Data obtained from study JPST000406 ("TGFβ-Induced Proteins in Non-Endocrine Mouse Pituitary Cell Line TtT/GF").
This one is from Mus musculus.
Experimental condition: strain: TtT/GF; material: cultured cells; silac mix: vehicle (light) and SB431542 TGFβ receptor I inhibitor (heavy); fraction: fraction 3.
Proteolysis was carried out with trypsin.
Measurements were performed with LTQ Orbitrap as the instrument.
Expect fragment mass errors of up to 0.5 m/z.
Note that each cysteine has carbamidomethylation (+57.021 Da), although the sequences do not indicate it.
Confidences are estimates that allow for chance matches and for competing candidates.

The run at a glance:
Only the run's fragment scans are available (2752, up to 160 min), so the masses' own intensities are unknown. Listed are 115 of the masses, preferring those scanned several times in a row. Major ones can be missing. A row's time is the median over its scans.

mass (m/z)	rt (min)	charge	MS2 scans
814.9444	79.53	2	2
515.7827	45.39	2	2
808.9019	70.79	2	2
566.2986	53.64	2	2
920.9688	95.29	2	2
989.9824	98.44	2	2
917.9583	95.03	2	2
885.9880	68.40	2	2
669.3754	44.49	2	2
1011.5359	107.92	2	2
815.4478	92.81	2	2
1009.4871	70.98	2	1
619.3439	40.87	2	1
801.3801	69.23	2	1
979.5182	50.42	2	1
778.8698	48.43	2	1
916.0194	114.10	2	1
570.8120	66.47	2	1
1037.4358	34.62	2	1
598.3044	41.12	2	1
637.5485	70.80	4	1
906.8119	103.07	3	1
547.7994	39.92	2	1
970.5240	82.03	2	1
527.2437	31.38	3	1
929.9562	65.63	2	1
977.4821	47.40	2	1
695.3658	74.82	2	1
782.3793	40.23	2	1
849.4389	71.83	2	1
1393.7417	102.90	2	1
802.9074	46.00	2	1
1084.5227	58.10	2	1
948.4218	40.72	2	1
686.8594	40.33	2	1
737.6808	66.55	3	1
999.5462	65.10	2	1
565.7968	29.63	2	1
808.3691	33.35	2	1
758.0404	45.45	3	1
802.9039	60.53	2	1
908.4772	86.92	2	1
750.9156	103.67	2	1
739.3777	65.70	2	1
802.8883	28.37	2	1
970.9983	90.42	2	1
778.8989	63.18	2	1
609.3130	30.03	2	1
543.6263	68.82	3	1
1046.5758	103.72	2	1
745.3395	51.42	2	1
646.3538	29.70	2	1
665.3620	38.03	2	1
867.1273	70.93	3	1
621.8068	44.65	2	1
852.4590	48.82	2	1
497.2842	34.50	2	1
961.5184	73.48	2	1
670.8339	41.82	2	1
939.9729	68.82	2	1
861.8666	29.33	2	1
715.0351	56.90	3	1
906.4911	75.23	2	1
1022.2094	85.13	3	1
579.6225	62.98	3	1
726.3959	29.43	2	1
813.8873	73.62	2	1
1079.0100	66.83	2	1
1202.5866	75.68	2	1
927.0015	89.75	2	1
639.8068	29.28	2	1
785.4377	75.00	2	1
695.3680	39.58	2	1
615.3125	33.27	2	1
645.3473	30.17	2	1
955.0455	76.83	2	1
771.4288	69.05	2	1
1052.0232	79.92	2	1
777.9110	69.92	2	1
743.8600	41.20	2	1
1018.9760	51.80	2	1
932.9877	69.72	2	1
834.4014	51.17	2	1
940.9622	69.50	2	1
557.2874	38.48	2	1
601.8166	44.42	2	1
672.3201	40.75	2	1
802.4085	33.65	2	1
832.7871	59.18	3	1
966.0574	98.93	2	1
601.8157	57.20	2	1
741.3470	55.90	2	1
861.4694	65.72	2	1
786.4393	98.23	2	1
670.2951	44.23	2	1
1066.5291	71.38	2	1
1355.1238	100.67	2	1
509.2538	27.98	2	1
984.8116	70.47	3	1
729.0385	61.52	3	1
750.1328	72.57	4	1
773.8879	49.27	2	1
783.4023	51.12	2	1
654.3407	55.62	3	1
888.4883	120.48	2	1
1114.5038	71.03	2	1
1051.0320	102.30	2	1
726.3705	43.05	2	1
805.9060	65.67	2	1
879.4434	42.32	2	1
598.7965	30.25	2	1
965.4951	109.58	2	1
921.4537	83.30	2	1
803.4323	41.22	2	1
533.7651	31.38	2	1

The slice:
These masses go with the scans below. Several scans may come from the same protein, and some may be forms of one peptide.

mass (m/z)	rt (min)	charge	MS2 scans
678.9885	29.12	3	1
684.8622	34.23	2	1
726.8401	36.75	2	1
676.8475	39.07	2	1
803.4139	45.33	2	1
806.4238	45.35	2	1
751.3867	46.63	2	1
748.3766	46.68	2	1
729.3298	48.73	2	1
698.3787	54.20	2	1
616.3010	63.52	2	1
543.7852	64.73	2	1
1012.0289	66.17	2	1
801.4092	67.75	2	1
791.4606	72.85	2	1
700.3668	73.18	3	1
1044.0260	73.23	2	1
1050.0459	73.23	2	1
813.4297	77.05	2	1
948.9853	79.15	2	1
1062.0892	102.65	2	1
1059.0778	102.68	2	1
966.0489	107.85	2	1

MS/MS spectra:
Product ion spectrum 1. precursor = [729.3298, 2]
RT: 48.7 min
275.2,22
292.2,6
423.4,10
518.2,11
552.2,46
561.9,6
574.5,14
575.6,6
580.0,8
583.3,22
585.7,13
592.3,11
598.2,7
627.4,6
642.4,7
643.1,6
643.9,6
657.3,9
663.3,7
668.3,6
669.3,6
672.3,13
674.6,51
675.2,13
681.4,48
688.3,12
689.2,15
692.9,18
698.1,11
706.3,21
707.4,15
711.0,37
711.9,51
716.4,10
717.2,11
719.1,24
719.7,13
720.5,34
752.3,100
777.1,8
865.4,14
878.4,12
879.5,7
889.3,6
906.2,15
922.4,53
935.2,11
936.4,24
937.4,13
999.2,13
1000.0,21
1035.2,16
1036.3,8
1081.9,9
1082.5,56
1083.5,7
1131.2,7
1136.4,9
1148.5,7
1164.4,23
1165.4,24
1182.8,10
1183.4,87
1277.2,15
Best hit: NCTCGLAEELER(+6)
ID confidence: 0.99
Protein: Anamorsin (Ciapin1, Q8WTY4)
Fragment annotation: 275.2: b2 | 292.2: y2-H2O | 423.4: y3 | 518.2: b4-H2O | 552.2: y4 | 592.3: y10++ | 672.3: y11++ | 681.4: y5 | 688.3: b6-H2O | 689.2: b6-NH3 | 706.3: b6 | 720.5: precursor-H2O++ | 752.3: y6 | 777.1: b7 | 865.4: y7 | 889.3: b8-NH3 | 906.2: b8 | 922.4: y8 | 1035.2: b9 | 1036.3: b9 isotope | 1082.5: y9 | 1083.5: y9 isotope | 1131.2: b10-NH3 | 1148.5: b10 | 1165.4: y10-H2O | 1183.4: y10

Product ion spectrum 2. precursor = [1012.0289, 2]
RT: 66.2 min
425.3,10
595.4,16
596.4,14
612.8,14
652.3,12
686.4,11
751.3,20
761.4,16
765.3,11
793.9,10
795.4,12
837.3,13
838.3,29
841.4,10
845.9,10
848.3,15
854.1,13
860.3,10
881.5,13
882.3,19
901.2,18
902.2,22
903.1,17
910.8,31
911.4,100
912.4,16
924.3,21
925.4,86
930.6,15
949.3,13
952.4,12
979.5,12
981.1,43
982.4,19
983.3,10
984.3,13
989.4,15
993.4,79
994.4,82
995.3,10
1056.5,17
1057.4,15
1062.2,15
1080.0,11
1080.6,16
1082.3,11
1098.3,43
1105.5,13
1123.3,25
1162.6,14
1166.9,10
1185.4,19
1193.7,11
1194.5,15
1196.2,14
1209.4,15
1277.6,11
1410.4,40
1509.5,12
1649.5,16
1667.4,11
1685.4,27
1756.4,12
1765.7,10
Best hit: EQANAVSEAVVSSVNTVANK(+6)
ID confidence: 0.99
Protein: Gamma-synuclein (Sncg, Q9Z0F7)
Fragment annotation: 652.3: y6 | 751.3: y7 | 838.3: y8 | 882.3: b9-H2O | 925.4: y9 | 982.4: b10-NH3 | 983.3: b10-NH3 isotope | 1098.3: b11 | 1105.5: y11-H2O | 1123.3: y11 | 1185.4: b12 | 1194.5: y12 | 1410.4: y14 | 1509.5: y15 | 1765.7: y18

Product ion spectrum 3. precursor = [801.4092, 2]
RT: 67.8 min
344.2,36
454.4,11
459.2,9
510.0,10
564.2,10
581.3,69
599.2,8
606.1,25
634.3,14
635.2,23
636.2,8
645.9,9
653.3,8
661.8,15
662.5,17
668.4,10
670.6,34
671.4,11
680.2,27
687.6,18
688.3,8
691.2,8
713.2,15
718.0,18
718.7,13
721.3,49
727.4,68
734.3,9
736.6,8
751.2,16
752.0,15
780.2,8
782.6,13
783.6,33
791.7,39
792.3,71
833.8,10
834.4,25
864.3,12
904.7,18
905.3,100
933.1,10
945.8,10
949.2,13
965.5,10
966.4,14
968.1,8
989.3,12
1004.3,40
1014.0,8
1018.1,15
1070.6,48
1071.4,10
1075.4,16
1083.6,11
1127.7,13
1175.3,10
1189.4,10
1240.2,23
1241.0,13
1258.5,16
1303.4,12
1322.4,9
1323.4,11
Best hit: QGLNNAVALDFDYR(+6)
ID confidence: 0.99
Protein: Prolow-density lipoprotein receptor-related protein 1 (Lrp1, Q91ZX7)
Fragment annotation: 344.2: y2 | 459.2: y3 | 510.0: b5-NH3 | 581.3: b6-NH3 | 606.1: y4 | 680.2: b7-NH3 | 721.3: y5 | 751.2: b8-NH3 | 792.3: precursor-H2O++ | 834.4: y6 | 864.3: b9-NH3 | 905.3: y7 | 1004.3: y8 | 1075.4: y9 | 1189.4: y10 | 1258.5: b12 | 1303.4: y11

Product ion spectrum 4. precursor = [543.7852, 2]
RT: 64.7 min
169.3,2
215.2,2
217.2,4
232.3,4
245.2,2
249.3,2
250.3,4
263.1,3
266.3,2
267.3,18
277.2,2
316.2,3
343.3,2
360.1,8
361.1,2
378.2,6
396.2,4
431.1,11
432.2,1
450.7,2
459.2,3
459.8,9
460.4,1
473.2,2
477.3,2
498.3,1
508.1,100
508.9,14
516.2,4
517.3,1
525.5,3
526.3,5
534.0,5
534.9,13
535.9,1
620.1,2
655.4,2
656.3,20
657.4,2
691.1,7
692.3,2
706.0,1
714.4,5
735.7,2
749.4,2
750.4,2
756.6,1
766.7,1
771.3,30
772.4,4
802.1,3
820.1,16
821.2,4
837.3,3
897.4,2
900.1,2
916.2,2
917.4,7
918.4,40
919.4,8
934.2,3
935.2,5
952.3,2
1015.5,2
Best hit: APFDLFENK(+6)
ID confidence: 0.99
Protein: Heat shock protein HSP 90-beta (Hsp90ab1, P11499)
Fragment annotation: 267.3: y2 | 316.2: b3 | 396.2: y3 | 431.1: b4 | 432.2: b4 isotope | 459.8: y7++ | 508.1: y8++ | 516.2: a5 | 534.9: precursor-H2O++ | 656.3: y5 | 657.4: y5 isotope | 691.1: b6 | 692.3: b6 isotope | 771.3: y6 | 772.4: y6 isotope | 820.1: b7 | 821.2: b7 isotope | 917.4: b8-NH3 | 918.4: y7 | 919.4: y7 isotope | 934.2: b8 | 1015.5: y8

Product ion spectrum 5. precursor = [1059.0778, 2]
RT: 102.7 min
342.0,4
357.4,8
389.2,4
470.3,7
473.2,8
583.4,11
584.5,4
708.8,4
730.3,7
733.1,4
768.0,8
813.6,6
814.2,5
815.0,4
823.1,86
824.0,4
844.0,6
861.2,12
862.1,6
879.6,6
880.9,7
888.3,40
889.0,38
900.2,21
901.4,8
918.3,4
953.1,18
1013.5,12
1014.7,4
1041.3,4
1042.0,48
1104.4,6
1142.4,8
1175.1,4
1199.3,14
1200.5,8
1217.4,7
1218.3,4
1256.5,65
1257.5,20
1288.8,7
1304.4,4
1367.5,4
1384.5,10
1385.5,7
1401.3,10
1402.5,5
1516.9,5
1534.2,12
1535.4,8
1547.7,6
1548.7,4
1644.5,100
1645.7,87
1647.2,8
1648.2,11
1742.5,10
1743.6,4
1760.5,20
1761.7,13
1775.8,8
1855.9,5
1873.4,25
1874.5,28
Best hit: VLEMPYQGGELSMVILLPK
ID confidence: 0.99
Protein: Leukocyte elastase inhibitor A (Serpinb1a, Q9D154)
Fragment annotation: 342.0: b3 | 470.3: y4 | 473.2: b4 | 583.4: y5 | 584.5: y5 isotope | 733.1: b6 | 823.1: y15++ | 844.0: b7-NH3 | 861.2: b7 | 862.1: b7 isotope | 888.3: y16++ | 900.2: b8-H2O or y8 | 918.3: b8 | 953.1: y17++ | 1013.5: y9 | 1014.7: y9 isotope | 1104.4: b10 | 1142.4: y10 | 1199.3: b11-H2O or y11 | 1217.4: b11 | 1218.3: b11 isotope | 1256.5: y12 | 1257.5: y12 isotope | 1304.4: b12 | 1367.5: y13-NH3 | 1384.5: y13 | 1385.5: y13 isotope | 1547.7: y14 | 1548.7: y14 isotope | 1644.5: y15 | 1645.7: y15 isotope | 1742.5: b16-H2O | 1760.5: b16 | 1775.8: y16 | 1855.9: b17-H2O

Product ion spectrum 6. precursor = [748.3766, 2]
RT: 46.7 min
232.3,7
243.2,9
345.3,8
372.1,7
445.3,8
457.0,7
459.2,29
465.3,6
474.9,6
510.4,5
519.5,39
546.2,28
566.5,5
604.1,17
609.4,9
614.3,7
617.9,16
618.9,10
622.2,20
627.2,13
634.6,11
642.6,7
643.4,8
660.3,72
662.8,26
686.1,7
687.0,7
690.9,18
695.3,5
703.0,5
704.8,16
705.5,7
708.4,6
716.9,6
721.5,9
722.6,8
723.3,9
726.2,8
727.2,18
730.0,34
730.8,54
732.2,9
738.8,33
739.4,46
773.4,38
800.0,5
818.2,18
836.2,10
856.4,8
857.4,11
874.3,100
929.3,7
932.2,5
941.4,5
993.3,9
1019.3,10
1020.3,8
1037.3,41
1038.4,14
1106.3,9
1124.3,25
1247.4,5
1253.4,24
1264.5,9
Best hit: IEESYTLNSNLGR
ID confidence: 0.99
Protein: Leukocyte elastase inhibitor A (Serpinb1a, Q9D154)
Fragment annotation: 243.2: b2 | 345.3: y3 | 372.1: b3 | 459.2: y4 or b4 | 519.5: y9++ | 546.2: y5 | 604.1: b5-H2O | 622.2: b5 | 627.2: y11++ | 660.3: y6 | 695.3: a6 | 723.3: b6 | 739.4: precursor-H2O++ | 773.4: y7 | 818.2: b7-H2O | 836.2: b7 | 856.4: y8-H2O | 857.4: y8-NH3 | 874.3: y8 | 932.2: b8-H2O | 1019.3: b9-H2O or y9-H2O | 1037.3: y9 or b9 | 1106.3: y10-H2O | 1124.3: y10 | 1247.4: b11-NH3 | 1253.4: y11 | 1264.5: b11

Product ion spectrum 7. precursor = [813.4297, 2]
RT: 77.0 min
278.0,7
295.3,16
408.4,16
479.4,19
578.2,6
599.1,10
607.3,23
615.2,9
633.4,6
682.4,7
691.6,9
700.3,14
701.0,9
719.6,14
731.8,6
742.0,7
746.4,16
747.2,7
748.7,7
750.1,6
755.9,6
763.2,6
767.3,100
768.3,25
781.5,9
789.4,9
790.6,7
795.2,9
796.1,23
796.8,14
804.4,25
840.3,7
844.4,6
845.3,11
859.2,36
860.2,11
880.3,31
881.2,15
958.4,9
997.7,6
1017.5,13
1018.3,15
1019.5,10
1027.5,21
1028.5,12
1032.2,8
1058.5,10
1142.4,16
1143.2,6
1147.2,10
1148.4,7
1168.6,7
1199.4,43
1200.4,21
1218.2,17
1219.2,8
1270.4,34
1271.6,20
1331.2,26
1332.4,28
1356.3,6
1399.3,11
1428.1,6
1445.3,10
Best hit: LLEAGDFICQALNR(+6)
ID confidence: 0.99
Protein: Hydroxymethylglutaryl-CoA lyase, mitochondrial (Hmgcl, P38060)
Fragment annotation: 278.0: y2-NH3 | 295.3: y2 | 408.4: y3 | 479.4: y4 | 599.1: b6 | 607.3: y5 | 700.3: y12++ | 746.4: b7 | 747.2: b7 isotope | 750.1: y6-NH3 | 767.3: y6 | 768.3: y6 isotope | 804.4: precursor-H2O++ | 859.2: b8 | 860.2: b8 isotope | 880.3: y7 | 881.2: y7 isotope | 1027.5: y8 | 1028.5: y8 isotope | 1142.4: y9 | 1147.2: b10 | 1148.4: b10 isotope | 1199.4: y10 | 1270.4: y11 | 1271.6: y11 isotope | 1445.3: b13

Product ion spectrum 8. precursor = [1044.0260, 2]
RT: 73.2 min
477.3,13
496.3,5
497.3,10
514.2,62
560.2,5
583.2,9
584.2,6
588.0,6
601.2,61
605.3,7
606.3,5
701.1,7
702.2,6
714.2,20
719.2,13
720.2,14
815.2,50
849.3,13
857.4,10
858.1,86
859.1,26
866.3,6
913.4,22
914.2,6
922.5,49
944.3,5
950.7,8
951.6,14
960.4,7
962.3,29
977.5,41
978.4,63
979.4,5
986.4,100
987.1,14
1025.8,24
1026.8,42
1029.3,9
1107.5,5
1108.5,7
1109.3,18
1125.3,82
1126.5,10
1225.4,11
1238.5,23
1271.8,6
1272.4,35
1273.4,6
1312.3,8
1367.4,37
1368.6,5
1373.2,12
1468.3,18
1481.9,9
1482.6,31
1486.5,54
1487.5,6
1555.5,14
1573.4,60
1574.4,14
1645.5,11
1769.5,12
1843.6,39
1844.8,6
Best hit: DKPTYDEIFYTLSPVNGK
ID confidence: 0.99
Protein: EH domain-containing protein 1 (Ehd1, Q9WVK4)
Fragment annotation: 496.3: y5-H2O | 514.2: y5 | 583.2: y6-H2O | 588.0: b5-NH3 | 601.2: y6 | 605.3: b5 | 714.2: y7 | 720.2: b6 | 815.2: y8 | 849.3: b7 | 913.4: y16-H2O++ | 922.5: y16++ | 944.3: b8-H2O | 960.4: y9-H2O | 962.3: b8 | 978.4: y9 | 979.4: y9 isotope | 986.4: y17++ | 1107.5: y10-H2O | 1108.5: y10-NH3 | 1109.3: b9 | 1125.3: y10 | 1126.5: y10 isotope | 1238.5: y11 | 1272.4: b10 | 1273.4: b10 isotope | 1367.4: y12 | 1482.6: y13 | 1486.5: b12 | 1487.5: b12 isotope | 1555.5: b13-H2O | 1645.5: y14 | 1843.6: y16 | 1844.8: y16 isotope

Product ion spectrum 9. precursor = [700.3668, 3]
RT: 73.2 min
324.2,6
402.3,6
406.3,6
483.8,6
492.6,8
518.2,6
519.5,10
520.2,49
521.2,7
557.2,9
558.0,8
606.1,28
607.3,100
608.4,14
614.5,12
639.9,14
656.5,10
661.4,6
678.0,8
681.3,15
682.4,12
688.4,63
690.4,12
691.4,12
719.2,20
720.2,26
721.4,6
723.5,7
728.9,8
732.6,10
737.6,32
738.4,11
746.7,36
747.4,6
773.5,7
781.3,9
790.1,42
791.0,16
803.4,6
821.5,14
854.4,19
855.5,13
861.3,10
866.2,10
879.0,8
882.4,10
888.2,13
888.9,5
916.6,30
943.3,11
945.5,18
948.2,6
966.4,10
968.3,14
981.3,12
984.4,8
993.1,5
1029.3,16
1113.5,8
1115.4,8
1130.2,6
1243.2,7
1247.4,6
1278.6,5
Best hit: DK(+6)PTYDEIFYTLSPVNGK(+6)
ID confidence: 0.99
Protein: EH domain-containing protein 1 (Ehd1, Q9WVK4)
Fragment annotation: 324.2: y3 | 406.3: y4-NH3 | 483.8: y9-H2O++ | 492.6: y9++ | 520.2: y5 | 521.2: y5 isotope | 557.2: y10-H2O++ | 607.3: y6 | 608.4: y6 isotope | 639.9: b10++ | 681.3: b11-H2O++ | 690.4: b11++ | 720.2: y7 | 721.4: y7 isotope | 746.7: b12++ | 781.3: b13-H2O++ | 790.1: b13++ | 803.4: y8-H2O | 821.5: y8 | 888.2: b15++ | 916.6: y16-H2O++ | 945.5: b16++ | 968.3: b8 | 984.4: y9 | 1113.5: y10-H2O | 1115.4: b9 | 1278.6: b10

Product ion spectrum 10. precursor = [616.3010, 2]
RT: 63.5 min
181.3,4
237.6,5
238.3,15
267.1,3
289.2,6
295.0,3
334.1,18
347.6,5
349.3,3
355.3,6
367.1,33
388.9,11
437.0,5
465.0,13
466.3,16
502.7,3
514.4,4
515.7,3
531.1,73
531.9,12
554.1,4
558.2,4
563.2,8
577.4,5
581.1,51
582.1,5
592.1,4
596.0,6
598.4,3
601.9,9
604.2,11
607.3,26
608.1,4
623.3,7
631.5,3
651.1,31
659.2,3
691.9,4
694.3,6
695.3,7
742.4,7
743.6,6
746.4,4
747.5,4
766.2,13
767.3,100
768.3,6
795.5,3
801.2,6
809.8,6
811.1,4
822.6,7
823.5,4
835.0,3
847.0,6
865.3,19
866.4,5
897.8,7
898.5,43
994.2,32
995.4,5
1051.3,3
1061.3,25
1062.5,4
Best hit: GIYMWDVEGR(+6)
ID confidence: 0.99
Protein: Ornithine aminotransferase, mitochondrial (Oat, P29758)
Fragment annotation: 238.3: y2 | 334.1: b3 | 367.1: y3 | 437.0: a4 | 465.0: b4 | 466.3: y4 | 531.1: y8++ | 563.2: y5-H2O | 581.1: y5 | 582.1: y5 isotope | 607.3: precursor-H2O++ | 651.1: b5 | 766.2: b6 | 767.3: y6 | 768.3: y6 isotope | 865.3: b7 | 866.4: b7 isotope | 898.5: y7 | 994.2: b8 | 995.4: b8 isotope | 1051.3: b9 | 1061.3: y8 | 1062.5: y8 isotope

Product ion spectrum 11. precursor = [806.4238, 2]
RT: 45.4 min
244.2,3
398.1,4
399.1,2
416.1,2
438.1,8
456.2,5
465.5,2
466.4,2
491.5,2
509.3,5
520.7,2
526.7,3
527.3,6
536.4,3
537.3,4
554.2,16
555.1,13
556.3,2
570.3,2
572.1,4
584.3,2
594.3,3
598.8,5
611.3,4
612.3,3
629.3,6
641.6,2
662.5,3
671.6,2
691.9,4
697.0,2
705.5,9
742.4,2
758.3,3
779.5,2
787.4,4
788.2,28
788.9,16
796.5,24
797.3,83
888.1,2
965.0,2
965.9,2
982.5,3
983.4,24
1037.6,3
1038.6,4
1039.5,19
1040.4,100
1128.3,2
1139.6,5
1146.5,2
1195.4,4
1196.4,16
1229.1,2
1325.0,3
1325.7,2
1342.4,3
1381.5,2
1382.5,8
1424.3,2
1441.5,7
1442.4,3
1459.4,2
Best hit: QTGEGVGPQEYTLVK(+6)
ID confidence: 0.99
Protein: Leucine--tRNA ligase, cytoplasmic (Lars1, Q8BMJ2)
Fragment annotation: 398.1: b4-H2O | 456.2: b5-NH3 | 466.4: y4 | 520.7: y9++ | 554.2: b6-H2O | 572.1: b6 | 598.8: y11++ | 629.3: y5 | 691.9: y13++ | 758.3: y6 | 797.3: precursor-H2O++ | 983.4: b10 or y8 | 1040.4: y9 | 1139.6: y10 | 1196.4: y11 | 1342.4: b13-H2O | 1382.5: y13 | 1441.5: b14-H2O

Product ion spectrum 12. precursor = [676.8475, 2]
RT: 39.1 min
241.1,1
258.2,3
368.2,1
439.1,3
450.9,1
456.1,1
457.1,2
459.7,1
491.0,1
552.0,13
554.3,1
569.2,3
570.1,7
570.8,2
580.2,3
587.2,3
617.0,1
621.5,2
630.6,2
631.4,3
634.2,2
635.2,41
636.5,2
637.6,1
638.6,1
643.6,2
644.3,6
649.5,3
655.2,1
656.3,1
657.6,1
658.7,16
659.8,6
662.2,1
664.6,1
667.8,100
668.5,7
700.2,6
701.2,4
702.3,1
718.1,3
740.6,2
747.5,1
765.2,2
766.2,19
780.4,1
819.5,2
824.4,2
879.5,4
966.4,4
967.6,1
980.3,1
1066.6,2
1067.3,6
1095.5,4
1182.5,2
Best hit: QEESLMPSQAVK(+6)
ID confidence: 0.99
Protein: EH domain-containing protein 1 (Ehd1, Q9WVK4)
Fragment annotation: 258.2: b2 | 569.2: b5-H2O | 570.1: b5-NH3 | 587.2: b5 | 635.2: y6 | 667.8: precursor-H2O++ | 700.2: b6-H2O | 718.1: b6 | 766.2: y7 | 879.5: y8 | 966.4: y9 | 1095.5: y10 | 1182.5: b11-H2O

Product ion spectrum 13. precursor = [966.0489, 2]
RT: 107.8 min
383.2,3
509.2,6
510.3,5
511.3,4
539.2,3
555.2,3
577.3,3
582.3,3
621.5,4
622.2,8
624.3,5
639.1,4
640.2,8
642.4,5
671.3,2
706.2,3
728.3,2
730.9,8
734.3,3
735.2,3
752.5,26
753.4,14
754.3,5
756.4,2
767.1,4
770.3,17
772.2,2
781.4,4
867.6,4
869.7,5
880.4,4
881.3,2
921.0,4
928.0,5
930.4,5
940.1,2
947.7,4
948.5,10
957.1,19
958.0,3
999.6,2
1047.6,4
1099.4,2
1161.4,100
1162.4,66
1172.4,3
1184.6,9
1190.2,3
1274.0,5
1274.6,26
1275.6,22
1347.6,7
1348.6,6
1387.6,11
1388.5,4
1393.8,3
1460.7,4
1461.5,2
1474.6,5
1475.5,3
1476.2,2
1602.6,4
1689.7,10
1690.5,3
Best hit: QLSQSLLPAIVELAEDAK(+6)
ID confidence: 0.99
Protein: Serine/threonine-protein phosphatase 2A 65 kDa regulatory subunit A alpha isoform (Ppp2r1a, Q76MZ3) (or a close relative)
Fragment annotation: 539.2: y5 | 639.1: b6-H2O | 640.2: b6-NH3 | 752.5: b7-H2O | 770.3: b7 | 781.4: y7 | 880.4: y8 | 881.3: y8 isotope | 957.1: precursor-H2O++ | 1161.4: y11 | 1162.4: y11 isotope | 1274.6: y12 | 1275.6: y12 isotope | 1387.6: y13 | 1388.5: y13 isotope | 1474.6: y14 | 1475.5: y14 isotope | 1689.7: y16 or b16-H2O

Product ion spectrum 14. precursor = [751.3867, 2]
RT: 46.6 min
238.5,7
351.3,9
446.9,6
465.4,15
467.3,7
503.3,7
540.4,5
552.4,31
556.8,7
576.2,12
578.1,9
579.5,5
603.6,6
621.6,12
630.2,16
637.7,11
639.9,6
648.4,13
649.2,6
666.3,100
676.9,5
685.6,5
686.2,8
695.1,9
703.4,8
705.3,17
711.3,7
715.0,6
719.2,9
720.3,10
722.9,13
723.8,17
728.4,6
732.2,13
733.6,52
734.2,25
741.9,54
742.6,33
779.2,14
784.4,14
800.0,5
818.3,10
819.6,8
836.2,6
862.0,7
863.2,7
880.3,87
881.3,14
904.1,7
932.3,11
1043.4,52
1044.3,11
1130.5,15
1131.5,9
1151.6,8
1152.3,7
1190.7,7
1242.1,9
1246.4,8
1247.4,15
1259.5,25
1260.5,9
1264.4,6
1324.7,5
Relative to scan 6, the neutral mass is about 6.02 Da heavier. Recurring here: scan 6's b7 and b11. Shifted by that mass: that scan's y3 to 351.3, y5 to 552.4, y6 to 666.3, y7 to 779.2, y8 to 880.3.
Best hit: IEESYTLNSNLGR(+6)
ID confidence: 0.99
Protein: Leukocyte elastase inhibitor A (Serpinb1a, Q9D154)
Fragment annotation: 351.3: y3 | 465.4: y4 | 552.4: y5 | 630.2: y11++ | 666.3: y6 | 695.1: y12++ or a6 | 705.3: b6-H2O | 741.9: precursor-H2O++ | 779.2: y7 | 818.3: b7-H2O | 836.2: b7 | 880.3: y8 | 881.3: y8 isotope | 932.3: b8-H2O | 1043.4: y9 | 1044.3: y9 isotope | 1130.5: y10 | 1131.5: y10 isotope | 1151.6: b10 | 1246.4: b11-H2O | 1247.4: b11-NH3 | 1259.5: y11 | 1260.5: y11 isotope | 1264.4: b11

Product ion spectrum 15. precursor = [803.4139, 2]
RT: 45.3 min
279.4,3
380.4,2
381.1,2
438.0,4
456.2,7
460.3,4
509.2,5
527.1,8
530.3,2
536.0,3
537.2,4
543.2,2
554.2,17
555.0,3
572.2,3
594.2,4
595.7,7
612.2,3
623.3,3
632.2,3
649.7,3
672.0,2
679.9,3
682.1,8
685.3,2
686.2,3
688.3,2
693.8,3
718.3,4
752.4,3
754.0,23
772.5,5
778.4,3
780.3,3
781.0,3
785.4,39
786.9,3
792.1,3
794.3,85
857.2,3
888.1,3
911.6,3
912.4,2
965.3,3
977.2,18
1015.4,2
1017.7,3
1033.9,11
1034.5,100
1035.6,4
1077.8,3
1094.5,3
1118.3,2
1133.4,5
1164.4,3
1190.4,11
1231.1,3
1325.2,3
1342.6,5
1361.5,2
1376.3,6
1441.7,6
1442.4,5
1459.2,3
Against scan 11, this peptide measures about 6.02 Da lighter. Recurring here: scan 11's b6. Moved by the same mass: that scan's y4 to 460.3, y5 to 623.3, y6 to 752.4, y9 to 1034.5, y10 to 1133.4.
Best hit: QTGEGVGPQEYTLVK
ID confidence: 0.99
Protein: Leucine--tRNA ligase, cytoplasmic (Lars1, Q8BMJ2)
Fragment annotation: 460.3: y4 | 554.2: b6-H2O | 572.2: b6 | 595.7: y11++ | 612.2: b7-NH3 | 623.3: y5 | 752.4: y6 | 794.3: precursor-H2O++ | 965.3: b10-H2O | 977.2: y8 | 1034.5: y9 | 1035.6: y9 isotope | 1118.3: a11 | 1133.4: y10 | 1190.4: y11 | 1342.6: b13-H2O | 1442.4: b14-NH3

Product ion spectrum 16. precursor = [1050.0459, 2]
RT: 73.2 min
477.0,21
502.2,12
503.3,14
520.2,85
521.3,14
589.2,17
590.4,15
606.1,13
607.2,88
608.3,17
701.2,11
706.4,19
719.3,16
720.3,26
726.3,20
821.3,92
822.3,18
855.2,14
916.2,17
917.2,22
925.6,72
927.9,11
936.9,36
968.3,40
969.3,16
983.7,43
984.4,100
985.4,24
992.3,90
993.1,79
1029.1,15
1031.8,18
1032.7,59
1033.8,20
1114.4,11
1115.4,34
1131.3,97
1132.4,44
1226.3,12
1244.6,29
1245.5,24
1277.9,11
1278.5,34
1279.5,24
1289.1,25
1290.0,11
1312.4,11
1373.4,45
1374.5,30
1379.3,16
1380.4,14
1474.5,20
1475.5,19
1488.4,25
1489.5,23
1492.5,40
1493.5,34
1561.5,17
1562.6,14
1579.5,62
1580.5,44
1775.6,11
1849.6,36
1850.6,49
The same neutral mass as scan 9, in a different charge state and at about the same time. Recurring here: that scan's b8, b9, b10, y5, y6, y7, y8 and y9.
Best hit: DK(+6)PTYDEIFYTLSPVNGK(+6)
ID confidence: 0.99
Protein: EH domain-containing protein 1 (Ehd1, Q9WVK4)
Fragment annotation: 502.2: y5-H2O | 520.2: y5 | 521.3: y5 isotope | 589.2: y6-H2O | 607.2: y6 | 608.3: y6 isotope | 720.3: y7 | 726.3: b6 | 821.3: y8 | 822.3: y8 isotope | 855.2: b7 | 925.6: y16++ | 968.3: b8 | 969.3: b8 isotope | 984.4: y9 | 985.4: y9 isotope | 992.3: y17++ | 1114.4: y10-NH3 | 1115.4: b9 | 1131.3: y10 | 1132.4: y10 isotope | 1244.6: y11 | 1245.5: y11 isotope | 1278.5: b10 | 1279.5: b10 isotope | 1373.4: y12 | 1374.5: y12 isotope | 1474.5: b12-H2O | 1475.5: b12-H2O isotope | 1492.5: b12 | 1493.5: b12 isotope | 1579.5: b13 | 1580.5: b13 isotope | 1775.6: b15 | 1849.6: y16 | 1850.6: y16 isotope

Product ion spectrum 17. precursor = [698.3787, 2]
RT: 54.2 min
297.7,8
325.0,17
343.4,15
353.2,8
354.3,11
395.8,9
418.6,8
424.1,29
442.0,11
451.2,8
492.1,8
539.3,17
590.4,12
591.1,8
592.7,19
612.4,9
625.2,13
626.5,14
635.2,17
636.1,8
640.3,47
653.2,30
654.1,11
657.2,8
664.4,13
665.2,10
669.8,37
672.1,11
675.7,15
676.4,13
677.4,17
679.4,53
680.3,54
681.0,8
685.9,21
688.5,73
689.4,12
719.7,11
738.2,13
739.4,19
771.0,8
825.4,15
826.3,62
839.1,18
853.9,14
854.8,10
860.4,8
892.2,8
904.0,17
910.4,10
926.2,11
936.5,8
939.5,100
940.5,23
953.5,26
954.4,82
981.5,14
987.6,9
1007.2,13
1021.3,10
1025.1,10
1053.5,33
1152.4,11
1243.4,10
Best hit: ENVVQSVTSVAEK(+6)
ID confidence: 0.99
Protein: Gamma-synuclein (Sncg, Q9Z0F7)
Fragment annotation: 353.2: y3 | 424.1: b4-H2O | 539.3: y5 | 640.3: y6 | 657.2: b6 | 739.4: y7 | 826.3: y8 | 936.5: y9-H2O | 954.4: y9 | 1053.5: y10

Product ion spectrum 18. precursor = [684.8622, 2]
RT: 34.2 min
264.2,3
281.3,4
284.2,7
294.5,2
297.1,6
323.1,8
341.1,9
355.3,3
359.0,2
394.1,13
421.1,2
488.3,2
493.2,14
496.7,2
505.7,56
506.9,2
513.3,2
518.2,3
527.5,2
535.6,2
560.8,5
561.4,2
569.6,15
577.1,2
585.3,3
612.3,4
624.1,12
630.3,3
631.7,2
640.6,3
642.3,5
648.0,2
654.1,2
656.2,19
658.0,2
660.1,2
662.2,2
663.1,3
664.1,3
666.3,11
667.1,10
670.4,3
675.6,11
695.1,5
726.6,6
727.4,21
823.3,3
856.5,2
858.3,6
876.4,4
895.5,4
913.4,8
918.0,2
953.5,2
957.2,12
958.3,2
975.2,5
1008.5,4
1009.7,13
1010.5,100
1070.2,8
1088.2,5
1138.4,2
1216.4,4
Best hit: ETQPGEAYVIQK(+6)
ID confidence: 0.99
Protein: Microtubule-associated protein 1B (Map1b, P14873)
Fragment annotation: 281.3: y2 | 341.1: b3-H2O | 359.0: b3 | 394.1: y3 | 493.2: y4 | 505.7: y9++ | 569.6: y10++ | 624.1: b6-H2O | 642.3: b6 | 656.2: y5 | 675.6: precursor-H2O++ | 695.1: b7-H2O | 727.4: y6 | 856.5: y7 | 858.3: b8-H2O | 876.4: b8 | 895.5: y8-H2O | 913.4: y8 | 957.2: b9-H2O | 975.2: b9 | 1010.5: y9 | 1216.4: b11

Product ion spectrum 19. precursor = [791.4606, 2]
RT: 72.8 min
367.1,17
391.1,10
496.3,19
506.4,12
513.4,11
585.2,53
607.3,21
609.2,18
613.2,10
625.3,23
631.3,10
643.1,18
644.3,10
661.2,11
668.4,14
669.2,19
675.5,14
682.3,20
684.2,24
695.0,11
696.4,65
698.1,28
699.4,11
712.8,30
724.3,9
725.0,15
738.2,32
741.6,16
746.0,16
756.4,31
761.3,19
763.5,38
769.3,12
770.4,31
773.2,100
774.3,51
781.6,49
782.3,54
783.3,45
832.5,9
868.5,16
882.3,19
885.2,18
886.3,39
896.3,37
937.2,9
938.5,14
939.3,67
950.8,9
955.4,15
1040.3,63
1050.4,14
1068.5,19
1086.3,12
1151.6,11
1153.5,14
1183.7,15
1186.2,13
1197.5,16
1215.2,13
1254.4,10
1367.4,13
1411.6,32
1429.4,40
Best hit: TILTLTGVSSLEDVK(+6)
ID confidence: 0.99
Protein: Glycerol-3-phosphate phosphatase (Pgp, Q8CHP8)
Fragment annotation: 367.1: y3 | 496.3: y4 | 609.2: y5 | 625.3: b6-H2O | 643.1: b6 | 644.3: b6 isotope | 682.3: b7-H2O | 684.2: y13++ | 696.4: y6 | 782.3: precursor-H2O++ | 868.5: b9-H2O | 882.3: y8 | 886.3: b9 | 939.3: y9 | 955.4: b10-H2O | 1040.3: y10 | 1068.5: b11-H2O | 1086.3: b11 | 1153.5: y11 | 1197.5: b12-H2O | 1254.4: y12 | 1367.4: y13 | 1411.6: b14-H2O | 1429.4: b14

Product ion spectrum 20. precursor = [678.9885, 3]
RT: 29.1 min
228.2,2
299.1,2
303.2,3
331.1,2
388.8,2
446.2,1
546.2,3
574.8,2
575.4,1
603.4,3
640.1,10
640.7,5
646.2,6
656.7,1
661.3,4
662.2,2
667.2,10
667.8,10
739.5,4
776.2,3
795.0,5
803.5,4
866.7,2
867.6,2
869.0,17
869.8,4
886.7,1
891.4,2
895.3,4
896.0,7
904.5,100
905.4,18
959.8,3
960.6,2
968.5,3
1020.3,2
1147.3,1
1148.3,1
Best hit: VQAMQISEKEDDDNEKR
ID confidence: 0.99
Protein: Protein CDV3 (Cdv3, Q4VAA2)
Fragment annotation: 228.2: b2 | 303.2: y2 | 546.2: y4 | 603.4: y15+++ | 640.1: y16-H2O+++ | 646.2: y16+++ | 661.3: y5 | 662.2: y5 isotope | 739.5: y12++ | 776.2: y6 | 803.5: y13++ | 869.0: y14++ | 904.5: y15++ | 968.5: y16++ | 1020.3: y8

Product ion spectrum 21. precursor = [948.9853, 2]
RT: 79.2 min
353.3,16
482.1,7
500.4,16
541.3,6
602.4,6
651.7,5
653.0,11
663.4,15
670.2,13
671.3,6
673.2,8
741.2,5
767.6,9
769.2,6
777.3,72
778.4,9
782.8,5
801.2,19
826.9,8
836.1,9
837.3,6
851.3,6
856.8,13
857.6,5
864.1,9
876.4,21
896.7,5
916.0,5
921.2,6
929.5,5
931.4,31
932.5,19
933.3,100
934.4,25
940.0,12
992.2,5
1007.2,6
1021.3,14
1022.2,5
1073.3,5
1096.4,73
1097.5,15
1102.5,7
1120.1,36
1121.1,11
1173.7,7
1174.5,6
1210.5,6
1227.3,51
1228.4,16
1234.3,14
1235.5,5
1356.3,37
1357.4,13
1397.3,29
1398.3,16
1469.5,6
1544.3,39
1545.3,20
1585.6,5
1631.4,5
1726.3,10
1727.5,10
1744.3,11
Best hit: IAQDLEMYGVNYFSIK(+6)
ID confidence: 0.99
Protein: Moesin (Msn, P26041)
Fragment annotation: 353.3: y3 | 482.1: y4-H2O | 500.4: y4 | 541.3: b5 | 653.0: b6-NH3 | 663.4: y5 | 670.2: b6 | 671.3: b6 isotope | 777.3: y6 | 778.4: y6 isotope | 801.2: b7 | 856.8: y14++ | 876.4: y7 | 933.3: y8 | 934.4: y8 isotope | 940.0: precursor-H2O++ | 1021.3: b9 | 1022.2: b9 isotope | 1096.4: y9 | 1097.5: y9 isotope | 1102.5: b10-H2O | 1120.1: b10 | 1121.1: b10 isotope | 1210.5: y10-NH3 | 1227.3: y10 | 1228.4: y10 isotope | 1234.3: b11 | 1235.5: b11 isotope | 1356.3: y11 | 1357.4: y11 isotope | 1397.3: b12 | 1398.3: b12 isotope | 1469.5: y12 | 1544.3: b13 | 1545.3: b13 isotope | 1631.4: b14

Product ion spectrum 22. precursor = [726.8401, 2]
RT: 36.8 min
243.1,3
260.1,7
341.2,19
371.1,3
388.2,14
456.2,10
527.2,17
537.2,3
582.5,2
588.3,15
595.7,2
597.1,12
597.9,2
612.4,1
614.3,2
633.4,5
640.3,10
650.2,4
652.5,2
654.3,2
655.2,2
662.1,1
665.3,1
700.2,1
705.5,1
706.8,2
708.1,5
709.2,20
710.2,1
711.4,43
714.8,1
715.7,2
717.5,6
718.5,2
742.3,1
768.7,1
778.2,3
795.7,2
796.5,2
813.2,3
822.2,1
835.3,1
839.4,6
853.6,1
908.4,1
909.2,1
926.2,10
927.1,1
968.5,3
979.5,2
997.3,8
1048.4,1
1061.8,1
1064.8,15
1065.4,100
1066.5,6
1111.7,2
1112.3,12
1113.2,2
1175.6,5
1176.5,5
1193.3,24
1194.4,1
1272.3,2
Best hit: MQQPEQALADCR(+6)
ID confidence: 0.99
Protein: E3 ubiquitin-protein ligase CHIP (Stub1, Q9WUD1)
Fragment annotation: 243.1: b2-NH3 | 260.1: b2 | 341.2: y2 | 371.1: b3-NH3 | 388.2: b3 | 456.2: y3 | 527.2: y4 | 588.3: y10-H2O++ | 597.1: b5-NH3 | 614.3: b5 | 640.3: y5 | 652.5: y11-H2O++ | 711.4: y6 | 813.2: b7 | 839.4: y7 | 926.2: b8 | 927.1: b8 isotope | 968.5: y8 | 997.3: b9 | 1065.4: y9 | 1066.5: y9 isotope | 1112.3: b10 | 1113.2: b10 isotope | 1175.6: y10-H2O | 1176.5: y10-NH3 | 1193.3: y10 | 1194.4: y10 isotope

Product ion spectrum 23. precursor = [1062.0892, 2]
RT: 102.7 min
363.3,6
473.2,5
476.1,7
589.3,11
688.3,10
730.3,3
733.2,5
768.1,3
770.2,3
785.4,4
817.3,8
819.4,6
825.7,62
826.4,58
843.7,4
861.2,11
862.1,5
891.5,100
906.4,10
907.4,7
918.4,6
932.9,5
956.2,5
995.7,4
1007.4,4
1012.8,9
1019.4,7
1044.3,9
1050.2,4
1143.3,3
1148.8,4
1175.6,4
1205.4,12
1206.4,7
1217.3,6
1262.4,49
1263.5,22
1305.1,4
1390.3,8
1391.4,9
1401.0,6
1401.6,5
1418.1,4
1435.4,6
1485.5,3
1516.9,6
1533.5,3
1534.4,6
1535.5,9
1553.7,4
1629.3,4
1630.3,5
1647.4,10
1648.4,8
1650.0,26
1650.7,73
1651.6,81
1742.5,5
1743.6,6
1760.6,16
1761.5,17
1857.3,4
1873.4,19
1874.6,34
Against scan 5, this peptide measures about 6.02 Da heavier. Shared peaks include that scan's b4, b6, b7, b8, b11 and b16. Moved by the same mass: scan 5's y4 to 476.1, y5 to 589.3, y9 to 1019.4, y12 to 1262.4, y14 to 1553.7.
Best hit: VLEMPYQGGELSMVILLPK(+6)
ID confidence: 0.99
Protein: Leukocyte elastase inhibitor A (Serpinb1a, Q9D154)
Fragment annotation: 473.2: b4 | 476.1: y4 | 589.3: y5 | 688.3: y6 | 733.2: b6 | 817.3: y15-H2O++ or y15-NH3++ | 819.4: y7 | 825.7: y15++ | 861.2: b7 | 862.1: b7 isotope | 891.5: y16++ | 906.4: y8 | 907.4: y8 isotope | 918.4: b8 | 1012.8: y18++ | 1019.4: y9 | 1205.4: y11 | 1206.4: y11 isotope | 1217.3: b11 | 1262.4: y12 | 1263.5: y12 isotope | 1435.4: b13 | 1534.4: b14 | 1535.5: y14-H2O | 1553.7: y14 | 1647.4: b15 | 1648.4: b15 isotope | 1650.7: y15 | 1651.6: y15 isotope | 1742.5: b16-H2O | 1743.6: b16-NH3 | 1760.6: b16 | 1761.5: b16 isotope

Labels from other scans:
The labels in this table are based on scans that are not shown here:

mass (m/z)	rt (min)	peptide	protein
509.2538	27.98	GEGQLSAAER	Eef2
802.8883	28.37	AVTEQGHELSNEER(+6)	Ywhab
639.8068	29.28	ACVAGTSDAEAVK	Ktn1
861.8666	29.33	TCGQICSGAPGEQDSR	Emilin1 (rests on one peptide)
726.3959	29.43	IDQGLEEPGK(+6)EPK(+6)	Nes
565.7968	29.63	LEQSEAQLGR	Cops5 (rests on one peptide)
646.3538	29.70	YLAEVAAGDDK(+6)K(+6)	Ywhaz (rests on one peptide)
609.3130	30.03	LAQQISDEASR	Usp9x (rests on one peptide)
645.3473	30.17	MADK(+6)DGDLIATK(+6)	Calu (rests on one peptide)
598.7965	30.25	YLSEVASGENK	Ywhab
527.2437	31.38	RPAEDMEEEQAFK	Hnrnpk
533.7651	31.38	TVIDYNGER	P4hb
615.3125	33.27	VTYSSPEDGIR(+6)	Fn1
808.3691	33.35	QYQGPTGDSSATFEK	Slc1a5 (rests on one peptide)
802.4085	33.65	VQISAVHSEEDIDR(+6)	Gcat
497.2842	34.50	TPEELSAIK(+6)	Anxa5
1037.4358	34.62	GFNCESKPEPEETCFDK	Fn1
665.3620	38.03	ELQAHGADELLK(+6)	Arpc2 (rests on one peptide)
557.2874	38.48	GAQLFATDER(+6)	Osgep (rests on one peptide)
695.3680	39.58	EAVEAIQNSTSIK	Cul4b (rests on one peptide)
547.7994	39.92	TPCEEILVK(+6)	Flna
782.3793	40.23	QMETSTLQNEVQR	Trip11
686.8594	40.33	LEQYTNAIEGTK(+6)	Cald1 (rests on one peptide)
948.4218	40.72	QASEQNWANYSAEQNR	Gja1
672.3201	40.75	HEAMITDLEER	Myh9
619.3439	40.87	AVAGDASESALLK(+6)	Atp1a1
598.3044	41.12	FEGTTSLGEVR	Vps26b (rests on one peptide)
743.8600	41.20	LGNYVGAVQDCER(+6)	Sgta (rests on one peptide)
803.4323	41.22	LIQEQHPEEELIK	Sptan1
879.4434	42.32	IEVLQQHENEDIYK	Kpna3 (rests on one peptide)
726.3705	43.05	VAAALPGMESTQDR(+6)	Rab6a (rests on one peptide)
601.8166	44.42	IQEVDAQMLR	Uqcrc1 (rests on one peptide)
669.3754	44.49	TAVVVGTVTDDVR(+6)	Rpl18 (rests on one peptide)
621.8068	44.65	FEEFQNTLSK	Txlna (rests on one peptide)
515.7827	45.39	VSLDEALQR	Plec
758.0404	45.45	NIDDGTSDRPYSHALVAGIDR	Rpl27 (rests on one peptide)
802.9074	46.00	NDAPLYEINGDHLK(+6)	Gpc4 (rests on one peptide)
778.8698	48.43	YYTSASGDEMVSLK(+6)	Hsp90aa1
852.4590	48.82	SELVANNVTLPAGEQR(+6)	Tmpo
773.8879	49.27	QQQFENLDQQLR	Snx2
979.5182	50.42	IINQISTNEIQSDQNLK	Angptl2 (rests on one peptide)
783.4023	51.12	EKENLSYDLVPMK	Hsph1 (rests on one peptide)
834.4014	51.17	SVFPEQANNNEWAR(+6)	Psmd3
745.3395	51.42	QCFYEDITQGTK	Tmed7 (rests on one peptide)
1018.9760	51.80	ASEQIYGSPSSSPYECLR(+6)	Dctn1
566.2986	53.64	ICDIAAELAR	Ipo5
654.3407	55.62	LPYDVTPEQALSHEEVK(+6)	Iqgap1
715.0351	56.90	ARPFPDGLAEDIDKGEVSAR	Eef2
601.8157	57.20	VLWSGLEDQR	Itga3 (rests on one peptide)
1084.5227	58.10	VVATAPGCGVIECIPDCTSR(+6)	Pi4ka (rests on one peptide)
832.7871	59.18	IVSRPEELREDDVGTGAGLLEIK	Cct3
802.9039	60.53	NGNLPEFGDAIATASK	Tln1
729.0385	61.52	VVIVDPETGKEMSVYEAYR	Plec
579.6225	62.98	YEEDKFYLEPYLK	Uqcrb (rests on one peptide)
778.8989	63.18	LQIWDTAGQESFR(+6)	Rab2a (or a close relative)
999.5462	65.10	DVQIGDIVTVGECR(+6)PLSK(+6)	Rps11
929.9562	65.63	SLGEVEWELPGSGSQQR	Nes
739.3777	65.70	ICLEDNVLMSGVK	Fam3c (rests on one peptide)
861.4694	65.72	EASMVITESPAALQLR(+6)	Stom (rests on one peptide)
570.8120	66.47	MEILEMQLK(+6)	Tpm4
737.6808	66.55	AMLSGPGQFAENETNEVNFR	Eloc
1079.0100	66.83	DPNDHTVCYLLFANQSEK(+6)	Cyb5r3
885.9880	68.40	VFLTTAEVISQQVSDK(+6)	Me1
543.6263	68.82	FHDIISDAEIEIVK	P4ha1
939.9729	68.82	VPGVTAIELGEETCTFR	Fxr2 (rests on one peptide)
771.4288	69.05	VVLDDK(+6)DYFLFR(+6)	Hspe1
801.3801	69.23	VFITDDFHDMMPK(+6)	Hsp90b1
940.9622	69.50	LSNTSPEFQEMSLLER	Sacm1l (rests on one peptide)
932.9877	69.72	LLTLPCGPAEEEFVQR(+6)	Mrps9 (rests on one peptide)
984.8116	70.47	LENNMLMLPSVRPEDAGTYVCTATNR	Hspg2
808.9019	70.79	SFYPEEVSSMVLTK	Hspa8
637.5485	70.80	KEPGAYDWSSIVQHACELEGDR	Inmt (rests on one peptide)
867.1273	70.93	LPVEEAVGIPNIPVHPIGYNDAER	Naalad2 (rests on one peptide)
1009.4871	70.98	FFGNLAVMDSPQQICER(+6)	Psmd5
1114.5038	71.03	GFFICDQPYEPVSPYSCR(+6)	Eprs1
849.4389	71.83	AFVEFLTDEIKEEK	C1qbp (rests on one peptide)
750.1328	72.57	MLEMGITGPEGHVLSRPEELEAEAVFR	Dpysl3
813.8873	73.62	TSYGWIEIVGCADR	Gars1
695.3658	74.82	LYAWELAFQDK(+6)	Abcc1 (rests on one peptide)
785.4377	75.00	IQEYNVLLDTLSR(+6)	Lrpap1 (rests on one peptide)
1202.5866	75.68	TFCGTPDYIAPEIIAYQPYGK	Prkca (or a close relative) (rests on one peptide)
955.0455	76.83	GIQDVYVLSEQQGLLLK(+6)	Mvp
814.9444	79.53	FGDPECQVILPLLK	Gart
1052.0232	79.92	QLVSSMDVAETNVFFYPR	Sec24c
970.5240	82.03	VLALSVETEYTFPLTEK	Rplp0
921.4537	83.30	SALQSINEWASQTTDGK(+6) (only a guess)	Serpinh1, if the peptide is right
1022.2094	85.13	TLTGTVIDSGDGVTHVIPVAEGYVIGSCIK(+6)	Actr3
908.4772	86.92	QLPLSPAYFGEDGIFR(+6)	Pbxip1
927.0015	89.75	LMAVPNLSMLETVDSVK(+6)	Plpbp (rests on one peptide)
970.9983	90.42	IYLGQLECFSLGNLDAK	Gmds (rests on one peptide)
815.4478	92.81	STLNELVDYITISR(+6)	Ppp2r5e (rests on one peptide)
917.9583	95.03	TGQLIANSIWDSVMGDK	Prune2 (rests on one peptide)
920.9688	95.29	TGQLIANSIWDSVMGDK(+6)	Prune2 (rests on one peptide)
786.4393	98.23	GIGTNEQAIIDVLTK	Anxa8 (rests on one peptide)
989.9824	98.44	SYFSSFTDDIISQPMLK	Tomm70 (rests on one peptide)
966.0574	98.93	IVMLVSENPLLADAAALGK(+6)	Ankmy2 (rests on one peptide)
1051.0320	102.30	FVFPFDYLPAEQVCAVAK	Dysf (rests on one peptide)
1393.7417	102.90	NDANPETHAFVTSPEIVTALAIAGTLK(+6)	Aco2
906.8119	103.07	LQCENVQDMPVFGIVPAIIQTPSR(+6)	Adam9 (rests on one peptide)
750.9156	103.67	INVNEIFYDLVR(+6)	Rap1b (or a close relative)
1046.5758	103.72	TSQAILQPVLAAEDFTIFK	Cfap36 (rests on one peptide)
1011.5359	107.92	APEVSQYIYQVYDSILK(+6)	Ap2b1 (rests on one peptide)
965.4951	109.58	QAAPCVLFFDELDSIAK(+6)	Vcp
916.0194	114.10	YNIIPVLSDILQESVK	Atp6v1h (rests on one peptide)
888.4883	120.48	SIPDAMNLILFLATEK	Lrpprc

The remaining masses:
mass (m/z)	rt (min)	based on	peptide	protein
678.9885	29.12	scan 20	VQAMQISEKEDDDNEKR	Cdv3
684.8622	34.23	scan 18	ETQPGEAYVIQK(+6)	Map1b
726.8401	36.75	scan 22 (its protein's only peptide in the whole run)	MQQPEQALADCR(+6)	Stub1 (rests on one peptide)
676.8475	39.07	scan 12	QEESLMPSQAVK(+6)	Ehd1
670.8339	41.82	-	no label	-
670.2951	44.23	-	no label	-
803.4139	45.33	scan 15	QTGEGVGPQEYTLVK	Lars1
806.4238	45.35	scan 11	QTGEGVGPQEYTLVK(+6)	Lars1
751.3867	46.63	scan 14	IEESYTLNSNLGR(+6)	Serpinb1a
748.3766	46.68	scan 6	IEESYTLNSNLGR	Serpinb1a
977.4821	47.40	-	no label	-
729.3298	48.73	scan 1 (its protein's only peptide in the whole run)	NCTCGLAEELER(+6)	Ciapin1 (rests on one peptide)
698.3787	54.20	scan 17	ENVVQSVTSVAEK(+6)	Sncg
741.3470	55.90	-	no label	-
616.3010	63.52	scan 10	GIYMWDVEGR(+6)	Oat
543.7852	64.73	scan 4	APFDLFENK(+6)	Hsp90ab1
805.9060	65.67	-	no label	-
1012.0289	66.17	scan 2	EQANAVSEAVVSSVNTVANK(+6)	Sncg
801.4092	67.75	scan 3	QGLNNAVALDFDYR(+6)	Lrp1
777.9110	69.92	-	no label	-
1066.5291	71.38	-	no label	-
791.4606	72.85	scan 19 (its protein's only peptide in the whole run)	TILTLTGVSSLEDVK(+6)	Pgp (rests on one peptide)
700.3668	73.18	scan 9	DK(+6)PTYDEIFYTLSPVNGK(+6)	Ehd1
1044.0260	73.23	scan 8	DKPTYDEIFYTLSPVNGK	Ehd1
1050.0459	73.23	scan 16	DK(+6)PTYDEIFYTLSPVNGK(+6)	Ehd1
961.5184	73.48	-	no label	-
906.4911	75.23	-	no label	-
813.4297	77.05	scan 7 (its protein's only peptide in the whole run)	LLEAGDFICQALNR(+6)	Hmgcl (rests on one peptide)
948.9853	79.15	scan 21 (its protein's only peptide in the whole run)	IAQDLEMYGVNYFSIK(+6)	Msn (rests on one peptide)
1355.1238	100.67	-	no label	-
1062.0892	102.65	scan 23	VLEMPYQGGELSMVILLPK(+6)	Serpinb1a
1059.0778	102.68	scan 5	VLEMPYQGGELSMVILLPK	Serpinb1a
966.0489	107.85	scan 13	QLSQSLLPAIVELAEDAK(+6)	Ppp2r1a (or a close relative)

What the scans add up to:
- Scans 2 and 17: 2 peptides of Gamma-synuclein (Sncg, Q9Z0F7). These scans cover residues 46-58 and 61-80 of its 123 residues.
- Scans 5, 6, 14 and 23: 2 peptides of Leukocyte elastase inhibitor A (Serpinb1a, Q9D154). These scans cover residues 216-234 and 278-290 of its 379 residues.
- Scans 8, 9, 12 and 16: 2 peptides of EH domain-containing protein 1 (Ehd1, Q9WVK4). These scans cover residues 399-410 and 444-461 of its 534 residues.